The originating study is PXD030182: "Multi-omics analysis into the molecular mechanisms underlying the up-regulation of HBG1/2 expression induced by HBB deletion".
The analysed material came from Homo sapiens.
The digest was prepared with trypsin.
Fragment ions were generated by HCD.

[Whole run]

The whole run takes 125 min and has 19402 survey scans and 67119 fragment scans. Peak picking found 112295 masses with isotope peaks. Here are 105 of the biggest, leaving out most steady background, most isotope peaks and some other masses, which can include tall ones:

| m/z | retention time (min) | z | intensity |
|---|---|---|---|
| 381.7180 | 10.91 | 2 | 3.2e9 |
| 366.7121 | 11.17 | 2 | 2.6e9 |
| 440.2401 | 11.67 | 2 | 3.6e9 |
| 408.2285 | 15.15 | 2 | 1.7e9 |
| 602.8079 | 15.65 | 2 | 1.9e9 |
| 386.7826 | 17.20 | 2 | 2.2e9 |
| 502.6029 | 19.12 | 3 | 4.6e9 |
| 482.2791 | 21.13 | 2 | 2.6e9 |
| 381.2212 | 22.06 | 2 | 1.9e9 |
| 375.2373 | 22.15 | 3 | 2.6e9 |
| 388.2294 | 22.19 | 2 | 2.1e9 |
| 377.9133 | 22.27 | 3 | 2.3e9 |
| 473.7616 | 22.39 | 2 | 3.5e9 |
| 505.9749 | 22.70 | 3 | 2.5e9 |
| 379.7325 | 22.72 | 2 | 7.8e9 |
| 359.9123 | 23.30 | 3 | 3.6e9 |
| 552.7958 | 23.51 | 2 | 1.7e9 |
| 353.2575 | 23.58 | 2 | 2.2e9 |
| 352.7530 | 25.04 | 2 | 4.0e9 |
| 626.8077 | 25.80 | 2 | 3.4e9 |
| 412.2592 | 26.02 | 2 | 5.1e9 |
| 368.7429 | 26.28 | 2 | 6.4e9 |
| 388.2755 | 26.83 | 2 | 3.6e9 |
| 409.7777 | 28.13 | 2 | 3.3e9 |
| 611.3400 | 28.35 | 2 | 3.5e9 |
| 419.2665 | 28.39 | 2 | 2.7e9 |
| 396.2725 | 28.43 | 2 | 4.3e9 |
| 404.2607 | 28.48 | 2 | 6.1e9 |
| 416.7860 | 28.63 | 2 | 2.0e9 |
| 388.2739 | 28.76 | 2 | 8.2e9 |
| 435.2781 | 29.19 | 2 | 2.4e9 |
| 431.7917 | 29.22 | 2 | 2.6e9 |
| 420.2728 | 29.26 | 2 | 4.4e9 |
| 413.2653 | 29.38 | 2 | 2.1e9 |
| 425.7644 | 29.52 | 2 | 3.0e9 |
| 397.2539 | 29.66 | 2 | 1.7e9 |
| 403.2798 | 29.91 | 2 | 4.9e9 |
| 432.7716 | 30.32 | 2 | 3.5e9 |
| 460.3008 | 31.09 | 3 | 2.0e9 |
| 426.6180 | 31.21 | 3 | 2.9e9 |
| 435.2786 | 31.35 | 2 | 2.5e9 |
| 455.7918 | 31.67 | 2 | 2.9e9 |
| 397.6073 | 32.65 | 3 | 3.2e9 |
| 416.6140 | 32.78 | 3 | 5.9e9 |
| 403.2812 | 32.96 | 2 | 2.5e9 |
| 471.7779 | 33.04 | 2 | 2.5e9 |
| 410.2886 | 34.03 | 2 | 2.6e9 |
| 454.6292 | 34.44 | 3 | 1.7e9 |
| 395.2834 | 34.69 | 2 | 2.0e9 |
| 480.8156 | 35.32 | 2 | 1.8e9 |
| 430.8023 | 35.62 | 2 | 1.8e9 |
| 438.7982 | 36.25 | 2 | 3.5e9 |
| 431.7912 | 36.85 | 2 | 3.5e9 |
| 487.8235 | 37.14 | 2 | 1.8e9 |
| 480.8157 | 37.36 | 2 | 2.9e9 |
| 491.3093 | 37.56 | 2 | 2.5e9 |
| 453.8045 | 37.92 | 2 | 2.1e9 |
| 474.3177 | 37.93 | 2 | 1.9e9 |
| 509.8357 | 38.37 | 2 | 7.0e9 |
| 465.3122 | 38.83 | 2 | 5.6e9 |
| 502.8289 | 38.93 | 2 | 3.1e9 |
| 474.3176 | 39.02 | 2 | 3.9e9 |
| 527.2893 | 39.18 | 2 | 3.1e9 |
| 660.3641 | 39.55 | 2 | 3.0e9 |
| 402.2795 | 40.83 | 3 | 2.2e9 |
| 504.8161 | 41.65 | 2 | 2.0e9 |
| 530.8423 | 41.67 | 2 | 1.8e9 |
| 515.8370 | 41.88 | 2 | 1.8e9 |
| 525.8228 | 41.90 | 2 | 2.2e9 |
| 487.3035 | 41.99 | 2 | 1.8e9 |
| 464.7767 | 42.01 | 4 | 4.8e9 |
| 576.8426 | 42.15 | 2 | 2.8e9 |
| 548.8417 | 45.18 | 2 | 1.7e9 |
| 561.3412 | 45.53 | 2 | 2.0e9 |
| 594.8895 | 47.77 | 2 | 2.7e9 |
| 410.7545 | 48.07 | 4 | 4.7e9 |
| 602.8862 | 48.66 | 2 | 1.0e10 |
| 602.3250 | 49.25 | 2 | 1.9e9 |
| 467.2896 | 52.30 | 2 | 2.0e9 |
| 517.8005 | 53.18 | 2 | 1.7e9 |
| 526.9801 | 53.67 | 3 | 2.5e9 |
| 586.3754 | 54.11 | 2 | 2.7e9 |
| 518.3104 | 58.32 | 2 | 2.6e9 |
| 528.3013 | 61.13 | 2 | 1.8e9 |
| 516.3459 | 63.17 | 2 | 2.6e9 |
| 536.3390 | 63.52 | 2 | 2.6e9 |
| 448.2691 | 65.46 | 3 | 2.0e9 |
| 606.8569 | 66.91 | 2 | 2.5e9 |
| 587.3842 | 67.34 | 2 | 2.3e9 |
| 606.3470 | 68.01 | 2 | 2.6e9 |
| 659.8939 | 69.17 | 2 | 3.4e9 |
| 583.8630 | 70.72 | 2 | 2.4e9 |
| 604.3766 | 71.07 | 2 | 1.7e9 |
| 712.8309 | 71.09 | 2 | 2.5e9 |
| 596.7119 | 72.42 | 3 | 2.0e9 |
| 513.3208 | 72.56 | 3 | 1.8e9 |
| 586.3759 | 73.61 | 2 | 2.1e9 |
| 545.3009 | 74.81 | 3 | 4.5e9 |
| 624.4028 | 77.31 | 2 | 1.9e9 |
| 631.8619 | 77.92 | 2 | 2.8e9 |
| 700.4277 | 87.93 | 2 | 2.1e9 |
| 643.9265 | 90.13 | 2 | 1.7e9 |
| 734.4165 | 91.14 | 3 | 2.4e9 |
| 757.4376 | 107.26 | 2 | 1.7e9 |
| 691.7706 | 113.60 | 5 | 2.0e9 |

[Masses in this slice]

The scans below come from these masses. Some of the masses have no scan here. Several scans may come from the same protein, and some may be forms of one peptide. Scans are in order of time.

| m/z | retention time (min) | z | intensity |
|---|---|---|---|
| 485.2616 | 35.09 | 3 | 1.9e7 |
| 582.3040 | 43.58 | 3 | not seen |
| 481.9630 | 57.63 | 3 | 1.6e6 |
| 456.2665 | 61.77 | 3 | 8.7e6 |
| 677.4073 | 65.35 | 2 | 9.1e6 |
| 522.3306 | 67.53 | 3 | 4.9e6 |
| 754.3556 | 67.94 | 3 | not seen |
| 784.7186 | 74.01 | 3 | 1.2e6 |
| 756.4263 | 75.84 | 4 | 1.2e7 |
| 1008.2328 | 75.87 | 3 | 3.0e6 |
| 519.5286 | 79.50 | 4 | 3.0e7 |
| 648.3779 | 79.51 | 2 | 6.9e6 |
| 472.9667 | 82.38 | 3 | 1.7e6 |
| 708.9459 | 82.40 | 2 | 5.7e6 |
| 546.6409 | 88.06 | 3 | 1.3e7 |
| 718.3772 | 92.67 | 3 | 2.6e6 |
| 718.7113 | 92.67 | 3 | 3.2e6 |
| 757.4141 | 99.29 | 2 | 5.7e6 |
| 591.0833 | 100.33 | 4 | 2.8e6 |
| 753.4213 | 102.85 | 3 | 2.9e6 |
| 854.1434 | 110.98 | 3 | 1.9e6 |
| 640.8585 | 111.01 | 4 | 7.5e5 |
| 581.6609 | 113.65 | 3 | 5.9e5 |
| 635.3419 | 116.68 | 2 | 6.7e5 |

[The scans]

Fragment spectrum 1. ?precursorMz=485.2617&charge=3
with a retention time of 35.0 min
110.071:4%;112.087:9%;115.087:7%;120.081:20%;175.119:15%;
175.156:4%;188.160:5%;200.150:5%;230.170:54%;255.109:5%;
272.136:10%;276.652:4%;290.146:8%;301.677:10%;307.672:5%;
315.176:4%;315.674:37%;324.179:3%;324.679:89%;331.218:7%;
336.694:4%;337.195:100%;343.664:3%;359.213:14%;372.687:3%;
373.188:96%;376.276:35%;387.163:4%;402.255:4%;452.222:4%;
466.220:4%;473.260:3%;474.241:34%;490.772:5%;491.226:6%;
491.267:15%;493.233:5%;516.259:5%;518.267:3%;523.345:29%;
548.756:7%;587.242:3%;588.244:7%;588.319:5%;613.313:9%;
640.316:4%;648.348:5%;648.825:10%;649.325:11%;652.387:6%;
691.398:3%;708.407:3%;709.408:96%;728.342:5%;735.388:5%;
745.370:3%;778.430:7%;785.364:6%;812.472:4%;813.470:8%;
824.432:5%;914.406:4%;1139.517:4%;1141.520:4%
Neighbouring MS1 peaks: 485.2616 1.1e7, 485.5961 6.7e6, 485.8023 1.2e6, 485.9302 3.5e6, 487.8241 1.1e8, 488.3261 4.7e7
Rank 1: (tmt)-EDRN(deam)GEFK(tmt)
Match confidence: high
Labelled peaks:
112.087 → R-NH3 immonium
120.081 → F immonium
230.170 → intact tag
272.136 → int. DR
315.674 → b3(2+)
331.218 → a1
359.213 → b1
373.188 → b4(2+)
376.276 → y1
387.163 → int. DRN(deam)
466.220 → b6(2+)
474.241 → b2
490.772 → y6(2+)
523.345 → y2
613.313 → b3-NH3
652.387 → y3
691.398 → y4-H2O
709.408 → y4
728.342 → b4-NH3
745.370 → b4
785.364 → b5-NH3
824.432 → y5
914.406 → b6-NH3

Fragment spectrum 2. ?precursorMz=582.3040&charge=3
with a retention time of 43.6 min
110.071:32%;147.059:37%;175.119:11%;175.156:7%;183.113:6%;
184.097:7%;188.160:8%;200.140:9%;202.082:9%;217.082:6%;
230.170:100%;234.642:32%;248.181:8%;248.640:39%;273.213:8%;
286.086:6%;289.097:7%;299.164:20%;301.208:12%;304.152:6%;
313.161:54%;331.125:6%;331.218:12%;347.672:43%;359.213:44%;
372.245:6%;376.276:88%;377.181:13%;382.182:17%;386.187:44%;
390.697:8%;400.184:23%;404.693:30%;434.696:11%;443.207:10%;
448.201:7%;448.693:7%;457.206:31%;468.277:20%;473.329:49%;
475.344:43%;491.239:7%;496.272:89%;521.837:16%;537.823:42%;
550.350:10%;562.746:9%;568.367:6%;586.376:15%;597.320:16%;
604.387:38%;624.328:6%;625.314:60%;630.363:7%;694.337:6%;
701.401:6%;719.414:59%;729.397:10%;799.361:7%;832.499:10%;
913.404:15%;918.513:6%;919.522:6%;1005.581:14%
Rank 1: [+229.1629]-EHEC[+71.0371]NIDEVK[+229.1629]
Match confidence: fairly high
Labelled peaks:
110.071 → H immonium
230.170 → intact tag
248.640 → b2(2+)
289.097 → int. C[+71.0371]N
304.152 → b3-H2O(2+)
313.161 → b3(2+)
331.218 → a1
359.213 → b1
376.276 → y1
400.184 → b4(2+)
448.201 → b5-H2O(2+)
448.693 → b5-NH3(2+)
457.206 → b5(2+)
468.277 → a2
475.344 → y2
496.272 → b2
562.746 → b7-NH3(2+)
586.376 → y3-H2O
597.320 → a3
604.387 → y3
625.314 → b3
701.401 → y4-H2O
719.414 → y4
799.361 → b4
832.499 → y5
913.404 → b5

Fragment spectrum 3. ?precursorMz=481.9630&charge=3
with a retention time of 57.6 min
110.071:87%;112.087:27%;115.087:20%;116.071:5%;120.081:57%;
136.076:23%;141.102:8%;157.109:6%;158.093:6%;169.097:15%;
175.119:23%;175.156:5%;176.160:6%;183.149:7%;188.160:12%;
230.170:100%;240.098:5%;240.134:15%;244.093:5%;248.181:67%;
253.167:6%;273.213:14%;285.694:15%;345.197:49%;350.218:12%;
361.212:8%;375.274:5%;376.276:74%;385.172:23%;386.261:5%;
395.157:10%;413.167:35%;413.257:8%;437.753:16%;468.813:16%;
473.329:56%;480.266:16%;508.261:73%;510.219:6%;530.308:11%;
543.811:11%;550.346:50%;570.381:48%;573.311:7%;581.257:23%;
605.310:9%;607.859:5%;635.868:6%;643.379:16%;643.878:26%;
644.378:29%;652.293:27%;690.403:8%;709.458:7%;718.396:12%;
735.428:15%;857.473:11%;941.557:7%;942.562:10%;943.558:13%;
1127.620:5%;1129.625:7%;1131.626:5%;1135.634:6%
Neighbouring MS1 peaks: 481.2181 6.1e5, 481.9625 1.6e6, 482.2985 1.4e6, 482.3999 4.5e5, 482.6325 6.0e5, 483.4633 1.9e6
Rank 1: (tmt)-DYPLRPPK(tmt)
Match confidence: high
Labelled peaks:
112.087 → R-NH3 immonium
136.076 → Y immonium
230.170 → intact tag
285.694 → y3(2+)
345.197 → b1
376.276 → y1
437.753 → b5(2+)
468.813 → y6(2+)
473.329 → y2
480.266 → a2
508.261 → b2
530.308 → int. YPLR
550.346 → y7(2+)
570.381 → y3
605.310 → b3
690.403 → a4
709.458 → y4-NH3
718.396 → b4
857.473 → b5-NH3

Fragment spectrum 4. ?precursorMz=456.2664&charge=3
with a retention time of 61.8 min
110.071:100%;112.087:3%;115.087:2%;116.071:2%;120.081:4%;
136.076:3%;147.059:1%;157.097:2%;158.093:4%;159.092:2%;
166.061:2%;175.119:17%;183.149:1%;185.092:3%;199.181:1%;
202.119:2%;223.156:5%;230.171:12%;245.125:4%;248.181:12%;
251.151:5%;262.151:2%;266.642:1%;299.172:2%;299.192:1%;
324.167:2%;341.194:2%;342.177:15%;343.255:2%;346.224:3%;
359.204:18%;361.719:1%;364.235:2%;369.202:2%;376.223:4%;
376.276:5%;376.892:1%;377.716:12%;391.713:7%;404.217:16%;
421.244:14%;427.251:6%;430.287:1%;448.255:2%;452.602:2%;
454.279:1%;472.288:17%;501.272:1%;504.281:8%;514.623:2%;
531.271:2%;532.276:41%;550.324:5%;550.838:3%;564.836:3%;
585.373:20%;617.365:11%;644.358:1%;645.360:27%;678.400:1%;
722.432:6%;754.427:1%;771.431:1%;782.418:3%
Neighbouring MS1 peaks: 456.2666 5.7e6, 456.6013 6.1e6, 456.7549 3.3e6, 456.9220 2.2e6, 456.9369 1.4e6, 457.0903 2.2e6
Rank 1: [+229.1629]-C[+71.0371]QLHLLPSR
Match confidence: fairly high
Labelled peaks:
110.071 → H immonium
112.087 → R-NH3 immonium
157.097 → int. PS-CO
158.093 → y1-NH3
175.119 → y1
185.092 → int. PS
223.156 → int. LH-CO
230.171 → intact tag
245.125 → y2-NH3
251.151 → int. LH
262.151 → y2
341.194 → y3-H2O
342.177 → y3-NH3
359.204 → y3
361.719 → y6(2+)
364.235 → int. LHL
376.223 → a1
391.713 → b4(2+)
404.217 → b1
448.255 → b5(2+)
454.279 → y4-H2O
472.288 → y4
504.281 → a2
532.276 → b2
585.373 → y5
617.365 → a3
645.360 → b3
722.432 → y6
754.427 → a4
782.418 → b4

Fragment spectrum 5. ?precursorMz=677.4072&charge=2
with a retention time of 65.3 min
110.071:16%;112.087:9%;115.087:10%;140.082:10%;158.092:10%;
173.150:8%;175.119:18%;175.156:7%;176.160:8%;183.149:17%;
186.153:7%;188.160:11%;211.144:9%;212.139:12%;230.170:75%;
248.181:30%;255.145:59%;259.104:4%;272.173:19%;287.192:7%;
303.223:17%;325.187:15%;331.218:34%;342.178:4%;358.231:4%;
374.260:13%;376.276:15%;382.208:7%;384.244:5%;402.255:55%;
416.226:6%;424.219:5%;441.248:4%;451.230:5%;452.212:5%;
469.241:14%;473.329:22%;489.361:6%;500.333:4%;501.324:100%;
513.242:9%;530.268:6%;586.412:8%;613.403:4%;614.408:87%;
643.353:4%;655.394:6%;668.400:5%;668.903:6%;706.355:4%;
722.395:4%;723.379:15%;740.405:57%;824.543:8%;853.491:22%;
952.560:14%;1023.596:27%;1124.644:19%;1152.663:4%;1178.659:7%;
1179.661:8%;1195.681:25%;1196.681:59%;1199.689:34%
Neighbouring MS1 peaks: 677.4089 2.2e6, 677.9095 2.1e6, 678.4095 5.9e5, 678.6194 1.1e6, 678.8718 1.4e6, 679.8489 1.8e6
Rank 1: (tmt)-TAVIPINGSPR
Match confidence: high
Labelled peaks:
112.087 → R-NH3 immonium
158.092 → y1-NH3
175.119 → y1
183.149 → int. IP-CO
211.144 → int. IP
230.170 → intact tag
255.145 → y2-NH3
259.104 → int. NGS
272.173 → y2
303.223 → a1
325.187 → int. PIN
331.218 → b1
342.178 → y3-NH3
374.260 → a2
382.208 → int. PING
384.244 → b2-H2O
402.255 → b2
416.226 → y4
469.241 → int. PINGS
473.329 → a3
501.324 → b3
513.242 → y5-NH3
530.268 → y5
586.412 → a4
614.408 → b4
643.353 → y6
668.400 → parent-H2O(2+)
668.903 → parent-H2O(2+) M+1
722.395 → y7-H2O
723.379 → y7-NH3
740.405 → y7
824.543 → b6
853.491 → y8
952.560 → y9
1023.596 → y10

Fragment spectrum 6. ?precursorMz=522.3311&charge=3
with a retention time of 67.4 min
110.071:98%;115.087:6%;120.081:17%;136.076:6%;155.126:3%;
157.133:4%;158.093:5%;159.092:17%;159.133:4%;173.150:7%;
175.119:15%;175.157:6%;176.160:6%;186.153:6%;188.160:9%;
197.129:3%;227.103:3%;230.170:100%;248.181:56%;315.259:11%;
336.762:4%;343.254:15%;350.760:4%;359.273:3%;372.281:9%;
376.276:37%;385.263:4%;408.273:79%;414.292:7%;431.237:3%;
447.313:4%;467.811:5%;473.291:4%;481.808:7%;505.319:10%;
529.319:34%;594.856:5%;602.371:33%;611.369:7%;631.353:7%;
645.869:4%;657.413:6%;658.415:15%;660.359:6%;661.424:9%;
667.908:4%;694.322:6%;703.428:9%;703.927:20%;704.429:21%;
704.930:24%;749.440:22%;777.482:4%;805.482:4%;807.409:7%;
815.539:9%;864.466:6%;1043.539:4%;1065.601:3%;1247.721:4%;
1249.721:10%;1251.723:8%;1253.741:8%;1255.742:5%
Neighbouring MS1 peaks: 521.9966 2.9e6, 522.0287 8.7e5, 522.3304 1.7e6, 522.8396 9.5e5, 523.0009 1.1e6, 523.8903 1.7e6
Rank 1: unidentified

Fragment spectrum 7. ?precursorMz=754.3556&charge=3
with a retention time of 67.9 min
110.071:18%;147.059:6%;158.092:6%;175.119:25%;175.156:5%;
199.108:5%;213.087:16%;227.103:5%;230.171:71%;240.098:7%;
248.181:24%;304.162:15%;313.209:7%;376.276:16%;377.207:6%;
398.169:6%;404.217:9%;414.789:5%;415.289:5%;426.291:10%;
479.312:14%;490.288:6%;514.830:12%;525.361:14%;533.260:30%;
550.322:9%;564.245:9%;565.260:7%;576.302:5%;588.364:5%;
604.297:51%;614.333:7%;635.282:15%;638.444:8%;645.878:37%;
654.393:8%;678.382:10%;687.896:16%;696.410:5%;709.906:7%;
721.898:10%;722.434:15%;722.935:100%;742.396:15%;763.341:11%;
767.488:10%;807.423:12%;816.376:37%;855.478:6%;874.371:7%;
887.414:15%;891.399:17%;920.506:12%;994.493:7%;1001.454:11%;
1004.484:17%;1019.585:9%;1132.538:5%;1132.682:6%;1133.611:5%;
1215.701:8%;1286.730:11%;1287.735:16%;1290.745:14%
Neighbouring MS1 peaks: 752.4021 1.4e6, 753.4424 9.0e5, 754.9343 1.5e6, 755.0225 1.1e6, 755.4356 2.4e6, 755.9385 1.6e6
Rank 1: [+229.1629]-C[+71.0371]EAPDANQQLQQAMEER
Match confidence: fairly high
Labelled peaks:
158.092 → y1-NH3
175.119 → y1
230.171 → intact tag
304.162 → y2
398.169 → int. PDAN
404.217 → b1
533.260 → b2
564.245 → y4
576.302 → a3
604.297 → b3
635.282 → y5
763.341 → y6
816.376 → b5
874.371 → y7-NH3
887.414 → b6
891.399 → y7
1001.454 → b7
1004.484 → y8
1132.538 → y9
Likely also present: (tmt)-GPTEQLVSPEPEVHDIER (3+), giving b4 614.333, b5 742.396, b6 855.478, y8 994.493

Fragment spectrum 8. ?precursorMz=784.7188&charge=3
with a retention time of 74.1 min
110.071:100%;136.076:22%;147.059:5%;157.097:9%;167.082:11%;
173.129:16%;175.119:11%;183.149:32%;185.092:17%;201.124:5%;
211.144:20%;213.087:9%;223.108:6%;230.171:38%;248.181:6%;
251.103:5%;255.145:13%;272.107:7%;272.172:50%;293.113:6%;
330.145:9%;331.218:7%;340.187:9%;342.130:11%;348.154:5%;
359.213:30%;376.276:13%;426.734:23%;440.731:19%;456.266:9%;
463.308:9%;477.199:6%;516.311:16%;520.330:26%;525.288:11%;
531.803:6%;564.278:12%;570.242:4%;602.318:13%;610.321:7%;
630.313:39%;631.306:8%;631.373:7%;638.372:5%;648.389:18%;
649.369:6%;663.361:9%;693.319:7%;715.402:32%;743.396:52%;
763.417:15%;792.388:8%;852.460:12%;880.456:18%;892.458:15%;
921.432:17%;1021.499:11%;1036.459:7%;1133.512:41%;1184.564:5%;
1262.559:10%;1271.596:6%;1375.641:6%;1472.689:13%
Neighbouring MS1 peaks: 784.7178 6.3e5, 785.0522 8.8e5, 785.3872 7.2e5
Rank 1: [+229.1629]-EPC[+71.0371]LHPLEPDEVEYEPR
Match confidence: fairly high
Labelled peaks:
110.071 → H immonium
136.076 → Y immonium
175.119 → y1
183.149 → int. PL-CO
185.092 → int. PD-CO
211.144 → int. PL
213.087 → int. PD
230.171 → intact tag
255.145 → y2-NH3
272.107 → int. PC[+71.0371]
272.172 → y2
293.113 → int. EY
331.218 → a1
340.187 → int. PLE
342.130 → int. EPD
359.213 → b1
440.731 → b5(2+)
456.266 → b2
564.278 → y4
570.242 → int. PDEVE
602.318 → a3
610.321 → b8(2+)
630.313 → b3
693.319 → y5
715.402 → a4
743.396 → b4
792.388 → y6
852.460 → a5
880.456 → b5
921.432 → y7
1036.459 → y8
1133.512 → y9
1262.559 → y10
1375.641 → y11
1472.689 → y12

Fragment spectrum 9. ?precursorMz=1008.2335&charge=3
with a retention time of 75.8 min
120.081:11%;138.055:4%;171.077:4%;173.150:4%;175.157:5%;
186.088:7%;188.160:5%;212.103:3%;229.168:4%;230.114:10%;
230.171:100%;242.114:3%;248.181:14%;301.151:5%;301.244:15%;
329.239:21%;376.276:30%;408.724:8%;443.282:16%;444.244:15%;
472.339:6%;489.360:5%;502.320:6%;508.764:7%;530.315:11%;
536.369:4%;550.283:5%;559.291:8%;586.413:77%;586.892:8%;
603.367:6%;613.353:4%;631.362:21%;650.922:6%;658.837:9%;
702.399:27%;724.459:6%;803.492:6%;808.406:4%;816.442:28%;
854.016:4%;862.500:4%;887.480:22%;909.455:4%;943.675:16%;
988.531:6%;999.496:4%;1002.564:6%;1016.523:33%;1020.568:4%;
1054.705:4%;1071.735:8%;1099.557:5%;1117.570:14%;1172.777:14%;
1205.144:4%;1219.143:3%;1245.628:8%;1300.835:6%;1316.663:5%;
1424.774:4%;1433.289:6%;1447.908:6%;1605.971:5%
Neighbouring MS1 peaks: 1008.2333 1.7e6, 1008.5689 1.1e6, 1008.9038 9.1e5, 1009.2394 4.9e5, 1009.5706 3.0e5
Rank 1: (tmt)-VNSTANAETQATSAFQTQK(tmt)PLK(tmt)
Match confidence: high
Labelled peaks:
120.081 → F immonium
186.088 → int. AN
212.103 → int. TQ-H2O
230.114 → int. TQ
230.171 → intact tag
301.151 → int. TQA
301.244 → a1
329.239 → b1
376.276 → y1
443.282 → b2
472.339 → y4(2+)
489.360 → y2
502.320 → a3
530.315 → b3
536.369 → y5(2+)
586.413 → y3
586.892 → y6(2+)
603.367 → a4
613.353 → b4-H2O
631.362 → b4
650.922 → y7(2+)
702.399 → b5
724.459 → y8(2+)
803.492 → y10(2+)
816.442 → b6
854.016 → y11(2+)
887.480 → b7
943.675 → y4
988.531 → a8
999.496 → b8-NH3
1002.564 → parent-NH3(3+)
1016.523 → b8
1054.705 → y5-NH3
1071.735 → y5
1099.557 → b9-H2O
1117.570 → b9
1172.777 → y6
1219.143 → b19(2+)
1245.628 → b10
1300.835 → y7
1316.663 → b11
1447.908 → y8
1605.971 → y10

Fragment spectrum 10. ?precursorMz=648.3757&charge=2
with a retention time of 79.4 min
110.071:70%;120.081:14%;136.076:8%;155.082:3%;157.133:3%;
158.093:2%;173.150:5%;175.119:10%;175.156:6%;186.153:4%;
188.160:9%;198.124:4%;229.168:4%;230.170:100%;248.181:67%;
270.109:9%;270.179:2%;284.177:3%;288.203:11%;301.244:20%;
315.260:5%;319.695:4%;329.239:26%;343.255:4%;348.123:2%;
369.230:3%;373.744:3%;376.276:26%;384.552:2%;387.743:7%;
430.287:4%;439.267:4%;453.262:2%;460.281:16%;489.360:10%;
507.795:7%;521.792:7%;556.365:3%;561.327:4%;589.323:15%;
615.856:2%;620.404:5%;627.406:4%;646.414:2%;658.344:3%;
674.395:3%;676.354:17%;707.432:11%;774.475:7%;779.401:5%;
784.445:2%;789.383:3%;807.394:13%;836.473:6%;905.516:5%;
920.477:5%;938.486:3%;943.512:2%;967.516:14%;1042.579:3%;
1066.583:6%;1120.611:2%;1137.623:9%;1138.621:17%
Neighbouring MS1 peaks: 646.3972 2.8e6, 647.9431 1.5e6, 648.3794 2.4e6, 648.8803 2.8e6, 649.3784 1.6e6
Rank 1: (tmt)-VMESMLK(tmt)
Match confidence: high
Labelled peaks:
230.170 → intact tag
301.244 → a1
329.239 → b1
348.123 → int. MES
376.276 → y1
460.281 → b2
489.360 → y2
561.327 → a3
589.323 → b3
620.404 → y3
658.344 → b4-H2O
676.354 → b4
707.432 → y4
779.401 → a5
789.383 → b5-H2O
807.394 → b5
836.473 → y5
920.477 → b6
967.516 → y6

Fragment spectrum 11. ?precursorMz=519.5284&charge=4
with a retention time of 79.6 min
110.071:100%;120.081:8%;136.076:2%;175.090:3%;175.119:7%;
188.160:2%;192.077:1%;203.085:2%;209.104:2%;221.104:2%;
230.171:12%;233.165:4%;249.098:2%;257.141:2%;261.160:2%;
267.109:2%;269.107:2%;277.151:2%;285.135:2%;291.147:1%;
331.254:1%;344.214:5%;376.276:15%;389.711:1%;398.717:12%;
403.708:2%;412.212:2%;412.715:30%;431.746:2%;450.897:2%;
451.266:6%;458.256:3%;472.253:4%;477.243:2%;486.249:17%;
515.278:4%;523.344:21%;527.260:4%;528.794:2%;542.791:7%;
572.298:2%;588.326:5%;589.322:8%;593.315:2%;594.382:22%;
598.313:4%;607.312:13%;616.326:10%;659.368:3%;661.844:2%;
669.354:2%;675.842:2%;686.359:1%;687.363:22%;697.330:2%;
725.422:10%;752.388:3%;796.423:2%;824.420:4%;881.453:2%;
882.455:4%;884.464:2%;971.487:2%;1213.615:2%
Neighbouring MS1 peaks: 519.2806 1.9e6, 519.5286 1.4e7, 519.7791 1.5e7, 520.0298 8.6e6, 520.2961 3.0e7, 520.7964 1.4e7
Rank 1: (tmt)-NNGTAHFLEHMAFK(tmt)
Match confidence: high
Labelled peaks:
110.071 → H immonium
120.081 → F immonium
175.090 → int. MA-CO
203.085 → int. MA
209.104 → int. AH
230.171 → intact tag
233.165 → int. FL-CO
249.098 → int. EH-H2O
257.141 → int. HF-CO
261.160 → int. FL
267.109 → int. EH
269.107 → int. HM
285.135 → int. HF
344.214 → b1
376.276 → y1
403.708 → b6-H2O(2+)
412.715 → b6(2+)
431.746 → y5(2+)
450.897 → b10(3+)
458.256 → b2
477.243 → b7-H2O(2+)
486.249 → b7(2+)
515.278 → b3
523.344 → y2
527.260 → int. HFLE
542.791 → b8(2+)
594.382 → y3
598.313 → b4-H2O
607.312 → b9(2+)
616.326 → b4
659.368 → a5
669.354 → b5-H2O
675.842 → b10(2+)
686.359 → y9-NH3(2+)
687.363 → b5
725.422 → y4
796.423 → a6
824.420 → b6
971.487 → b7
1213.615 → b9

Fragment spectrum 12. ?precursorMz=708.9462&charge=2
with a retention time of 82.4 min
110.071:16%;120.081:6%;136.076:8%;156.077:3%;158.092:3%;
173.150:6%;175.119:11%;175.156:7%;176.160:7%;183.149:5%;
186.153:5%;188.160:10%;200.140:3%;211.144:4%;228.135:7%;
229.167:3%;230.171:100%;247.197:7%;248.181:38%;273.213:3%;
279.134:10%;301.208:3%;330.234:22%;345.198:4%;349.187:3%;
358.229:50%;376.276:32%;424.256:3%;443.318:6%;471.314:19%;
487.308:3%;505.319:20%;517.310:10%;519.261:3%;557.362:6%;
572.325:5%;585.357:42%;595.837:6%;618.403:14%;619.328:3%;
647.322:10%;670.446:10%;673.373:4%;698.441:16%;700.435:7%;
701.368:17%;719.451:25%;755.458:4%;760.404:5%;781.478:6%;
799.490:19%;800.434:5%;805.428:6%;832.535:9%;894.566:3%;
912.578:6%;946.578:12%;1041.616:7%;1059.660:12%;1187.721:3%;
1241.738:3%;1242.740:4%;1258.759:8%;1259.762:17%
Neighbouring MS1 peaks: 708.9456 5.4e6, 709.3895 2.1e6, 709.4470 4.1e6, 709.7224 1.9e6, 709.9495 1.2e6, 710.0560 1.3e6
Rank 1: (tmt)-QLNITIEK(tmt)
Match confidence: high
Labelled peaks:
200.140 → int. LN-CO
228.135 → int. LN
230.171 → intact tag
330.234 → a1
358.229 → b1
376.276 → y1
443.318 → a2
471.314 → b2
487.308 → y2-H2O
505.319 → y2
557.362 → a3
585.357 → b3
618.403 → y3
670.446 → a4
698.441 → b4
700.435 → parent-NH3(2+)
719.451 → y4
781.478 → b5-H2O
799.490 → b5
832.535 → y5
894.566 → b6-H2O
912.578 → b6
946.578 → y6
1041.616 → b7
1059.660 → y7

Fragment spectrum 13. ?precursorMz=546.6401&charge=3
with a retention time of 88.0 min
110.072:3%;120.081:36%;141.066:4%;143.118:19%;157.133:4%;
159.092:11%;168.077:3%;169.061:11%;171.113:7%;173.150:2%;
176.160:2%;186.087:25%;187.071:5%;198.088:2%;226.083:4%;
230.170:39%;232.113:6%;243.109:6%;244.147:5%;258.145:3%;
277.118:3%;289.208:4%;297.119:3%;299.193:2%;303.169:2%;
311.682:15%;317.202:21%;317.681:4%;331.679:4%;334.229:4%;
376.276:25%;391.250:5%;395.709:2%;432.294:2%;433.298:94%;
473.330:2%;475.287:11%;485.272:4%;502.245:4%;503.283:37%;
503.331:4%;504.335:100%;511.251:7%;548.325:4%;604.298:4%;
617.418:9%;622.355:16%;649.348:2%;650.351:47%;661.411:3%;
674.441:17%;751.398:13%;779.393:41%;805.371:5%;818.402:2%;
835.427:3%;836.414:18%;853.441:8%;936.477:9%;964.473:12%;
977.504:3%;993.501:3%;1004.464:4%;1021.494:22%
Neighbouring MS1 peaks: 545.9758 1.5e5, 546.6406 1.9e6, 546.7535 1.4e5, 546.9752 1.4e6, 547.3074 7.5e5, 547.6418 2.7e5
Rank 1: (tmt)-SWFEGQGLAGK(tmt)
Match confidence: high
Labelled peaks:
120.081 → F immonium
143.118 → int. GL-CO
159.092 → W immonium
169.061 → int. EG-H2O
171.113 → int. GL
186.087 → int. GQ
187.071 → int. EG
230.170 → intact tag
243.109 → int. GQG
277.118 → int. FE
289.208 → a1
317.202 → b1
376.276 → y1
433.298 → y2
475.287 → a2
485.272 → b2-H2O
503.283 → b2
504.335 → y3
617.418 → y4
622.355 → a3
650.351 → b3
674.441 → y5
751.398 → a4
779.393 → b4
818.402 → b5-H2O
836.414 → b5
936.477 → a6
964.473 → b6
993.501 → a7
1004.464 → b7-NH3
1021.494 → b7

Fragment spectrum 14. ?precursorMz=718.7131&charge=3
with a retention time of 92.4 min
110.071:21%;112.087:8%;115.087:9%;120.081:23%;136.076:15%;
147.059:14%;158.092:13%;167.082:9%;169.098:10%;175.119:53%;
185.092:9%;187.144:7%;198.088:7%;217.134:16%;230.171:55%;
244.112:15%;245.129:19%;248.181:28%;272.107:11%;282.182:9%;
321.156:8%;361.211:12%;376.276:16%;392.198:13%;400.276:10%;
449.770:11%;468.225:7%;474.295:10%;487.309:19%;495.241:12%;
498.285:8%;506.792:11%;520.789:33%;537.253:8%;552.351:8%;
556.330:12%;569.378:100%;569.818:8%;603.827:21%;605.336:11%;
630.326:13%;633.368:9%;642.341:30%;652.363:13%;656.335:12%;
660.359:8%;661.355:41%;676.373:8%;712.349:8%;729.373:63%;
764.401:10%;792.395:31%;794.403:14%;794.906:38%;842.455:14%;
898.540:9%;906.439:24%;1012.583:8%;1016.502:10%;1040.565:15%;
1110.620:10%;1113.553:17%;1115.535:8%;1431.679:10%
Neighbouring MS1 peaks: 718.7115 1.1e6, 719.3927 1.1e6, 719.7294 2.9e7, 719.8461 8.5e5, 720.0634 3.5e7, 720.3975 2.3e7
Rank 1: [+229.1629]-ERPGLGSNPC[+71.0371]IPFFYR selected as M+1
Match confidence: fairly high
Labelled peaks:
112.087 → R-NH3 immonium
120.081 → F immonium
136.076 → Y immonium
158.092 → y1-NH3
175.119 → y1
230.171 → intact tag
321.156 → y2-NH3
392.198 → int. PFF
468.225 → y3-NH3
498.285 → b2-NH3
520.789 → b8(2+)
652.363 → b4-NH3
656.335 → b10(2+)
712.349 → y5-NH3
729.373 → y5
842.455 → y6
1016.502 → y7
1040.565 → b8
1113.553 → y8

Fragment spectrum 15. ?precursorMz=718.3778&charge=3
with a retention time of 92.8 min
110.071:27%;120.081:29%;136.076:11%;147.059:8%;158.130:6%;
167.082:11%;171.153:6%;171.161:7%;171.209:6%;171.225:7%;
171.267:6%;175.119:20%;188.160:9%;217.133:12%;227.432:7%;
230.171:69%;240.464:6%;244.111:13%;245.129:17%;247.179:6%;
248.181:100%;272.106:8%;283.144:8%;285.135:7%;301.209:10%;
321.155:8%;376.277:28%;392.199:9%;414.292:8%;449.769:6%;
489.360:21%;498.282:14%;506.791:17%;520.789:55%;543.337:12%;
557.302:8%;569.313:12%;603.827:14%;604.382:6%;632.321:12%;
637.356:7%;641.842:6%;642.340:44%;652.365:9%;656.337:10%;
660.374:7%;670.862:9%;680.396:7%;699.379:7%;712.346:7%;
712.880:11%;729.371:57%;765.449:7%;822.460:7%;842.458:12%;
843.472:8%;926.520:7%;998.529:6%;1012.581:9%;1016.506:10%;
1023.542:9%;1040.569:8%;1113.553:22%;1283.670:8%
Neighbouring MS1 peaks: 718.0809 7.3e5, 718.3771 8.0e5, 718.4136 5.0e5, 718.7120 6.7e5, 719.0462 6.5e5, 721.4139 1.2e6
Rank 1: [+229.1629]-ERPGLGSNPC[+71.0371]IPFFYR
Match confidence: fairly high
Labelled peaks:
120.081 → F immonium
136.076 → Y immonium
175.119 → y1
230.171 → intact tag
321.155 → y2-NH3
392.199 → int. PFF
498.282 → b2-NH3
520.789 → b8(2+)
569.313 → b9(2+)
632.321 → y4
652.365 → b4-NH3
656.337 → b10(2+)
712.346 → y5-NH3
712.880 → b11(2+)
729.371 → y5
765.449 → b5-NH3
822.460 → b6-NH3
842.458 → y6
926.520 → b7
1012.581 → a8
1016.506 → y7
1023.542 → b8-NH3
1040.569 → b8
1113.553 → y8

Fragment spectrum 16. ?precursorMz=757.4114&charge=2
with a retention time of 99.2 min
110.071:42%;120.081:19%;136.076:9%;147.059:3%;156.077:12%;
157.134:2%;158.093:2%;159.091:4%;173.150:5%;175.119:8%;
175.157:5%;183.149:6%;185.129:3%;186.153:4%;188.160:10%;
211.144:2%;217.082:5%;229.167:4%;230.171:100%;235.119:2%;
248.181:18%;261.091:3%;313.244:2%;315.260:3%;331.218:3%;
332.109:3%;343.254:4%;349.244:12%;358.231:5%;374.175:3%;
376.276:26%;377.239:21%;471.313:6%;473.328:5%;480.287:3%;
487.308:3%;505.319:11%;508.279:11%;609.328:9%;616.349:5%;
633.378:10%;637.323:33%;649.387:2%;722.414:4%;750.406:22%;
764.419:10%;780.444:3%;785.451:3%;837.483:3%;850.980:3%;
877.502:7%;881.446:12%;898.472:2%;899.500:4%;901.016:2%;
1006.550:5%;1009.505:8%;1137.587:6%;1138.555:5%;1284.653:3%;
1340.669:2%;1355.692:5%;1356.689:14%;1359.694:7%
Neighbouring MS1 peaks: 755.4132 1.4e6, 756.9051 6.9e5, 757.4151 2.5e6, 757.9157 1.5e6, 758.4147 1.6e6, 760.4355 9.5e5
Rank 1: (tmt)-FMELMQEK(tmt)
Match confidence: high
Labelled peaks:
120.081 → F immonium
230.171 → intact tag
261.091 → int. ME
349.244 → a1
374.175 → int. MEL
376.276 → y1
377.239 → b1
480.287 → a2
487.308 → y2-H2O
505.319 → y2
508.279 → b2
609.328 → a3
616.349 → y3-NH3
633.378 → y3
637.323 → b3
722.414 → a4
750.406 → b4
764.419 → y4
877.502 → y5
881.446 → b5
1006.550 → y6
1009.505 → b6
1137.587 → y7
1138.555 → b7

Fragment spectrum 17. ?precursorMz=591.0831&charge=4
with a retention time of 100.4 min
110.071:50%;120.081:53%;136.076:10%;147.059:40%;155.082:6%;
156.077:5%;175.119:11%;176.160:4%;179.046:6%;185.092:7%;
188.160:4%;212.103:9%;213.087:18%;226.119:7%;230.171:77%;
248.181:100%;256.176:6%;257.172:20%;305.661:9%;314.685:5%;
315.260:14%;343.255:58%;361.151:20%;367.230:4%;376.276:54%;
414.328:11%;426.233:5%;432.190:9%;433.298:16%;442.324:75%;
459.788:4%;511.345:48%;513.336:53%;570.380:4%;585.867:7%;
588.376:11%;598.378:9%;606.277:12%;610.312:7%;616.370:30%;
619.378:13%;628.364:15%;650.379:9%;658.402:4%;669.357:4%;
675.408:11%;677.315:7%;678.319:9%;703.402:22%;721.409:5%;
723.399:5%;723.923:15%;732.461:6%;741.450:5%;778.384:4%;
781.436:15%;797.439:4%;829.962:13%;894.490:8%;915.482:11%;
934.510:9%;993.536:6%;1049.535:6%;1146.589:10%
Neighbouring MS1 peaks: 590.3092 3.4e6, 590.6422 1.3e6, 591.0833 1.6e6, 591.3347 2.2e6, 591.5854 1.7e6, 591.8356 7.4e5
Rank 1: no peptide assigned

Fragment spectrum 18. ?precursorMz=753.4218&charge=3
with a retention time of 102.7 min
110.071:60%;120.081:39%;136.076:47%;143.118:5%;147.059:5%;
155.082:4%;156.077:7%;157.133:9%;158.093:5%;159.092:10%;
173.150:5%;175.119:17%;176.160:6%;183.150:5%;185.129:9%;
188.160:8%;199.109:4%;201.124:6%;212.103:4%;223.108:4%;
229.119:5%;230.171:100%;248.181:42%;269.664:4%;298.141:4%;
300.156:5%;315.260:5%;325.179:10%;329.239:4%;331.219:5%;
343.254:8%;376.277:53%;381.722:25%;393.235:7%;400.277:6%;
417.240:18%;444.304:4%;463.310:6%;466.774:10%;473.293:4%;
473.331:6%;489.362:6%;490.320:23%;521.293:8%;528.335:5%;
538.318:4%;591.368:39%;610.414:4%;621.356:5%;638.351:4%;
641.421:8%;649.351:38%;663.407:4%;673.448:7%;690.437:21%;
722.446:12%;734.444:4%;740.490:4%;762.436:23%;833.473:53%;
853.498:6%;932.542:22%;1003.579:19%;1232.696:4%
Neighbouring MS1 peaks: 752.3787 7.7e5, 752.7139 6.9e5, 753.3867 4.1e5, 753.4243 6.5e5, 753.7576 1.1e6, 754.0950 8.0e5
Rank 1: (tmt)-YQQLAVALDSSYVTNK(tmt)
Match confidence: high
Labelled peaks:
136.076 → Y immonium
157.133 → int. LA-CO
185.129 → int. LA
201.124 → int. VT
229.119 → int. LD
230.171 → intact tag
300.156 → int. ALD
376.277 → y1
393.235 → b1
473.293 → y2-NH3
490.320 → y2
521.293 → b2
591.368 → y3
621.356 → a3
649.351 → b3
690.437 → y4
734.444 → a4
762.436 → b4
833.473 → b5
853.498 → y5
932.542 → b6
1003.579 → b7

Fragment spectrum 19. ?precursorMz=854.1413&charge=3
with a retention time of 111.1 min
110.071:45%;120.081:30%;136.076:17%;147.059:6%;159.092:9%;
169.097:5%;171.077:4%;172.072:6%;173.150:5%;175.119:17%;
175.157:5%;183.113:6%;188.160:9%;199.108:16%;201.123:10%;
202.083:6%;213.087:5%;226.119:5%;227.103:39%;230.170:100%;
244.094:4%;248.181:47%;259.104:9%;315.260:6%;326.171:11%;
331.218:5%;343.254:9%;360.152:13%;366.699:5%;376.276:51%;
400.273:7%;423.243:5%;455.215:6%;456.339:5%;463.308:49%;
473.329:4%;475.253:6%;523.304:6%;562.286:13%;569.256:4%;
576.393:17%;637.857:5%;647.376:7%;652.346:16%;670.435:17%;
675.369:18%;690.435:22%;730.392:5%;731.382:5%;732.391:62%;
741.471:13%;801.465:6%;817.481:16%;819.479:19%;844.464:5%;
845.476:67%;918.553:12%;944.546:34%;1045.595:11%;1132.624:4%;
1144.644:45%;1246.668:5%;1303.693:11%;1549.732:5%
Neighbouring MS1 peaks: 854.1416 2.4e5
Rank 1: (tmt)-MNSLGLVTSNGLPEVENLSK(tmt)
Match confidence: high
Labelled peaks:
172.072 → int. NG
183.113 → int. SL-H2O
199.108 → int. PE-CO
201.123 → int. SL
202.083 → int. NS
227.103 → int. PE
230.170 → intact tag
244.094 → int. EN
259.104 → int. SNG
326.171 → int. PEV
360.152 → int. TSNG
376.276 → y1
455.215 → int. PEVE
463.308 → y2
475.253 → b2
562.286 → b3
569.256 → int. PEVEN
576.393 → y3
647.376 → a4
675.369 → b4
690.435 → y4
732.391 → b5
801.465 → y5-H2O
817.481 → a6
819.479 → y5
845.476 → b6
918.553 → y6
944.546 → b7
1045.595 → b8
1132.624 → b9
1144.644 → y8
1246.668 → b10
1303.693 → b11

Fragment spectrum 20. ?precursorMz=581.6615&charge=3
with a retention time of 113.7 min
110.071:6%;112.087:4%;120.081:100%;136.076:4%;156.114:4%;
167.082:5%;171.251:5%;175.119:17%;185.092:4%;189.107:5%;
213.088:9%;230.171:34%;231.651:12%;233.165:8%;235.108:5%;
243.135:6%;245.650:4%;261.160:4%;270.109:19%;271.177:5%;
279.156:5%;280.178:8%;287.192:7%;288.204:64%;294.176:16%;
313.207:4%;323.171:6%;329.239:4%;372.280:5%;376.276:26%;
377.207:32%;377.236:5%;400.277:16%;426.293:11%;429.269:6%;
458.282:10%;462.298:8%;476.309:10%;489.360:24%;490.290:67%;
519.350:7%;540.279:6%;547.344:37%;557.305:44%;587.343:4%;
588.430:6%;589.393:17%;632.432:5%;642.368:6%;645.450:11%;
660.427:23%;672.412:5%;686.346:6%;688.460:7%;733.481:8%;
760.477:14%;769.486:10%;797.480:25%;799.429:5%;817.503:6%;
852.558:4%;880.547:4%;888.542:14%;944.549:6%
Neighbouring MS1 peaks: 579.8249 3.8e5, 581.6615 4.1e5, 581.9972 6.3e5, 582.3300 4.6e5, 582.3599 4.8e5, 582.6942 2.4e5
Rank 1: (tmt)-M(ox)LPPLFLEPGDLR
Match confidence: high
Labelled peaks:
112.087 → R-NH3 immonium
120.081 → F immonium
175.119 → y1
230.171 → intact tag
233.165 → int. LF-CO
243.135 → int. LE
261.160 → int. LF
270.109 → int. PGD
271.177 → y2-NH3
279.156 → y5(2+)
288.204 → y2
377.207 → b1
426.293 → b2-CH4SO
462.298 → a2
490.290 → b2
540.279 → y5-NH3
557.305 → y5
587.343 → b3
686.346 → y6
733.481 → b5-CH4SO
769.486 → a5
797.480 → b5
799.429 → y7
880.547 → b6-CH4SO
944.549 → b6

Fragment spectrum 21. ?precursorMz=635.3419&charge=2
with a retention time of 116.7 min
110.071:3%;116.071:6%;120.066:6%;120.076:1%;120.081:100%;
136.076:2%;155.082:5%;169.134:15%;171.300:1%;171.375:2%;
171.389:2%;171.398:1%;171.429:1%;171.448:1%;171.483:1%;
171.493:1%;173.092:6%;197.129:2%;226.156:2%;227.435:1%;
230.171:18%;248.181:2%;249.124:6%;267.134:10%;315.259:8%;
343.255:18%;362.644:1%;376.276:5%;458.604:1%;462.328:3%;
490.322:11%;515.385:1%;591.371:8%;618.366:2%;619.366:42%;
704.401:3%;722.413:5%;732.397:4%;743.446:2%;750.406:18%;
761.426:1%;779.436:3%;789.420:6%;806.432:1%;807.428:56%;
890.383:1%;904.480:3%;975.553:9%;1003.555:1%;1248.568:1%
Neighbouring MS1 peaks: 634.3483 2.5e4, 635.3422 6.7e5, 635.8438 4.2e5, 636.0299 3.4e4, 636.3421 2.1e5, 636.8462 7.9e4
Rank 1: (tmt)-IFEMGPVFT
Match confidence: high
Labelled peaks:
120.066 → y1
120.081 → F immonium
155.082 → int. GP
169.134 → int. PV-CO
197.129 → int. PV
230.171 → intact tag
249.124 → y2-H2O
267.134 → y2
315.259 → a1
343.255 → b1
462.328 → a2
490.322 → b2
591.371 → a3
619.366 → b3
722.413 → a4
732.397 → b4-H2O
750.406 → b4
779.436 → a5
789.420 → b5-H2O
807.428 → b5
904.480 → b6
975.553 → a7
1003.555 → b7

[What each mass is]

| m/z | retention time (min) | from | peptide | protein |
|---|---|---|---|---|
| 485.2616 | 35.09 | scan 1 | (tmt)-EDRN(deam)GEFK(tmt) | UBE2G1 |
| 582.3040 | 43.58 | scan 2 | [+229.1629]-EHEC[+71.0371]NIDEVK[+229.1629] | RB1 |
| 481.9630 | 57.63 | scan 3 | (tmt)-DYPLRPPK(tmt) | UBE2G1 |
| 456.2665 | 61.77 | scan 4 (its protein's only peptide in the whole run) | [+229.1629]-C[+71.0371]QLHLLPSR | PREB (rests on one peptide) |
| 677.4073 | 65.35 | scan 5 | (tmt)-TAVIPINGSPR | RB1 |
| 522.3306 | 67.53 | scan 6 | no label | - |
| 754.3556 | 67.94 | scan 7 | [+229.1629]-C[+71.0371]EAPDANQQLQQAMEER | GOLGA2 |
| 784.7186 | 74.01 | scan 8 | [+229.1629]-EPC[+71.0371]LHPLEPDEVEYEPR | LNPEP |
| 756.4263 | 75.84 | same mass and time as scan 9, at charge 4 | (tmt)-VNSTANAETQATSAFQTQK(tmt)PLK(tmt) | RB1 |
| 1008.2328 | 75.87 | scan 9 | (tmt)-VNSTANAETQATSAFQTQK(tmt)PLK(tmt) | RB1 |
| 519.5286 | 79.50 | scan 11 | (tmt)-NNGTAHFLEHMAFK(tmt) | PMPCB |
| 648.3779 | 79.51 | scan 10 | (tmt)-VMESMLK(tmt) | RB1 |
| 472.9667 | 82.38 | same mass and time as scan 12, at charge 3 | (tmt)-QLNITIEK(tmt) | GOLGA2 |
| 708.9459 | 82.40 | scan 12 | (tmt)-QLNITIEK(tmt) | GOLGA2 |
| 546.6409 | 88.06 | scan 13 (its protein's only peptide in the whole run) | (tmt)-SWFEGQGLAGK(tmt) | UNC45A (rests on one peptide) |
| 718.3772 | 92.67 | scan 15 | [+229.1629]-ERPGLGSNPC[+71.0371]IPFFYR | GOLGA2 |
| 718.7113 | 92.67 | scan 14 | [+229.1629]-ERPGLGSNPC[+71.0371]IPFFYR selected as M+1 | GOLGA2 |
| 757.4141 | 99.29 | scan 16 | (tmt)-FMELMQEK(tmt) | GOLGA2 |
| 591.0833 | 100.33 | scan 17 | no label | - |
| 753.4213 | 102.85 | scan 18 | (tmt)-YQQLAVALDSSYVTNK(tmt) | GOLGA2 |
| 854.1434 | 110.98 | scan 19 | (tmt)-MNSLGLVTSNGLPEVENLSK(tmt) | RB1 |
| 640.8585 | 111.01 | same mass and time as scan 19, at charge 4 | (tmt)-MNSLGLVTSNGLPEVENLSK(tmt) | RB1 |
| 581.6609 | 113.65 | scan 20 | (tmt)-M(ox)LPPLFLEPGDLR | MT-CO2 |
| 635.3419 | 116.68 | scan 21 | (tmt)-IFEMGPVFT | MT-CO2 |

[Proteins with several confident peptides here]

- Scans 1 and 3: 2 peptides of Ubiquitin-conjugating enzyme E2 G1 (UBE2G1, P62253). These scans cover residues 64-71 and 147-154 of its 170 residues.
- Scans 2, 5, 9, 10 and 19: 5 peptides of Retinoblastoma-associated protein (RB1, P06400). These scans cover residues 241-251, 280-289, 300-319, 456-462 and 622-643 of its 928 residues.
- Scans 7, 12, 14, 15, 16 and 18: 5 peptides of Golgin subfamily A member 2 (GOLGA2, Q08379). These scans cover residues 163-186, 356-372, 812-819 and 975-990 of its 1002 residues.
- Scans 20 and 21: 2 peptides of Cytochrome c oxidase subunit 2 (MT-CO2, P00403). These scans cover residues 122-134 and 218-226 of its 227 residues.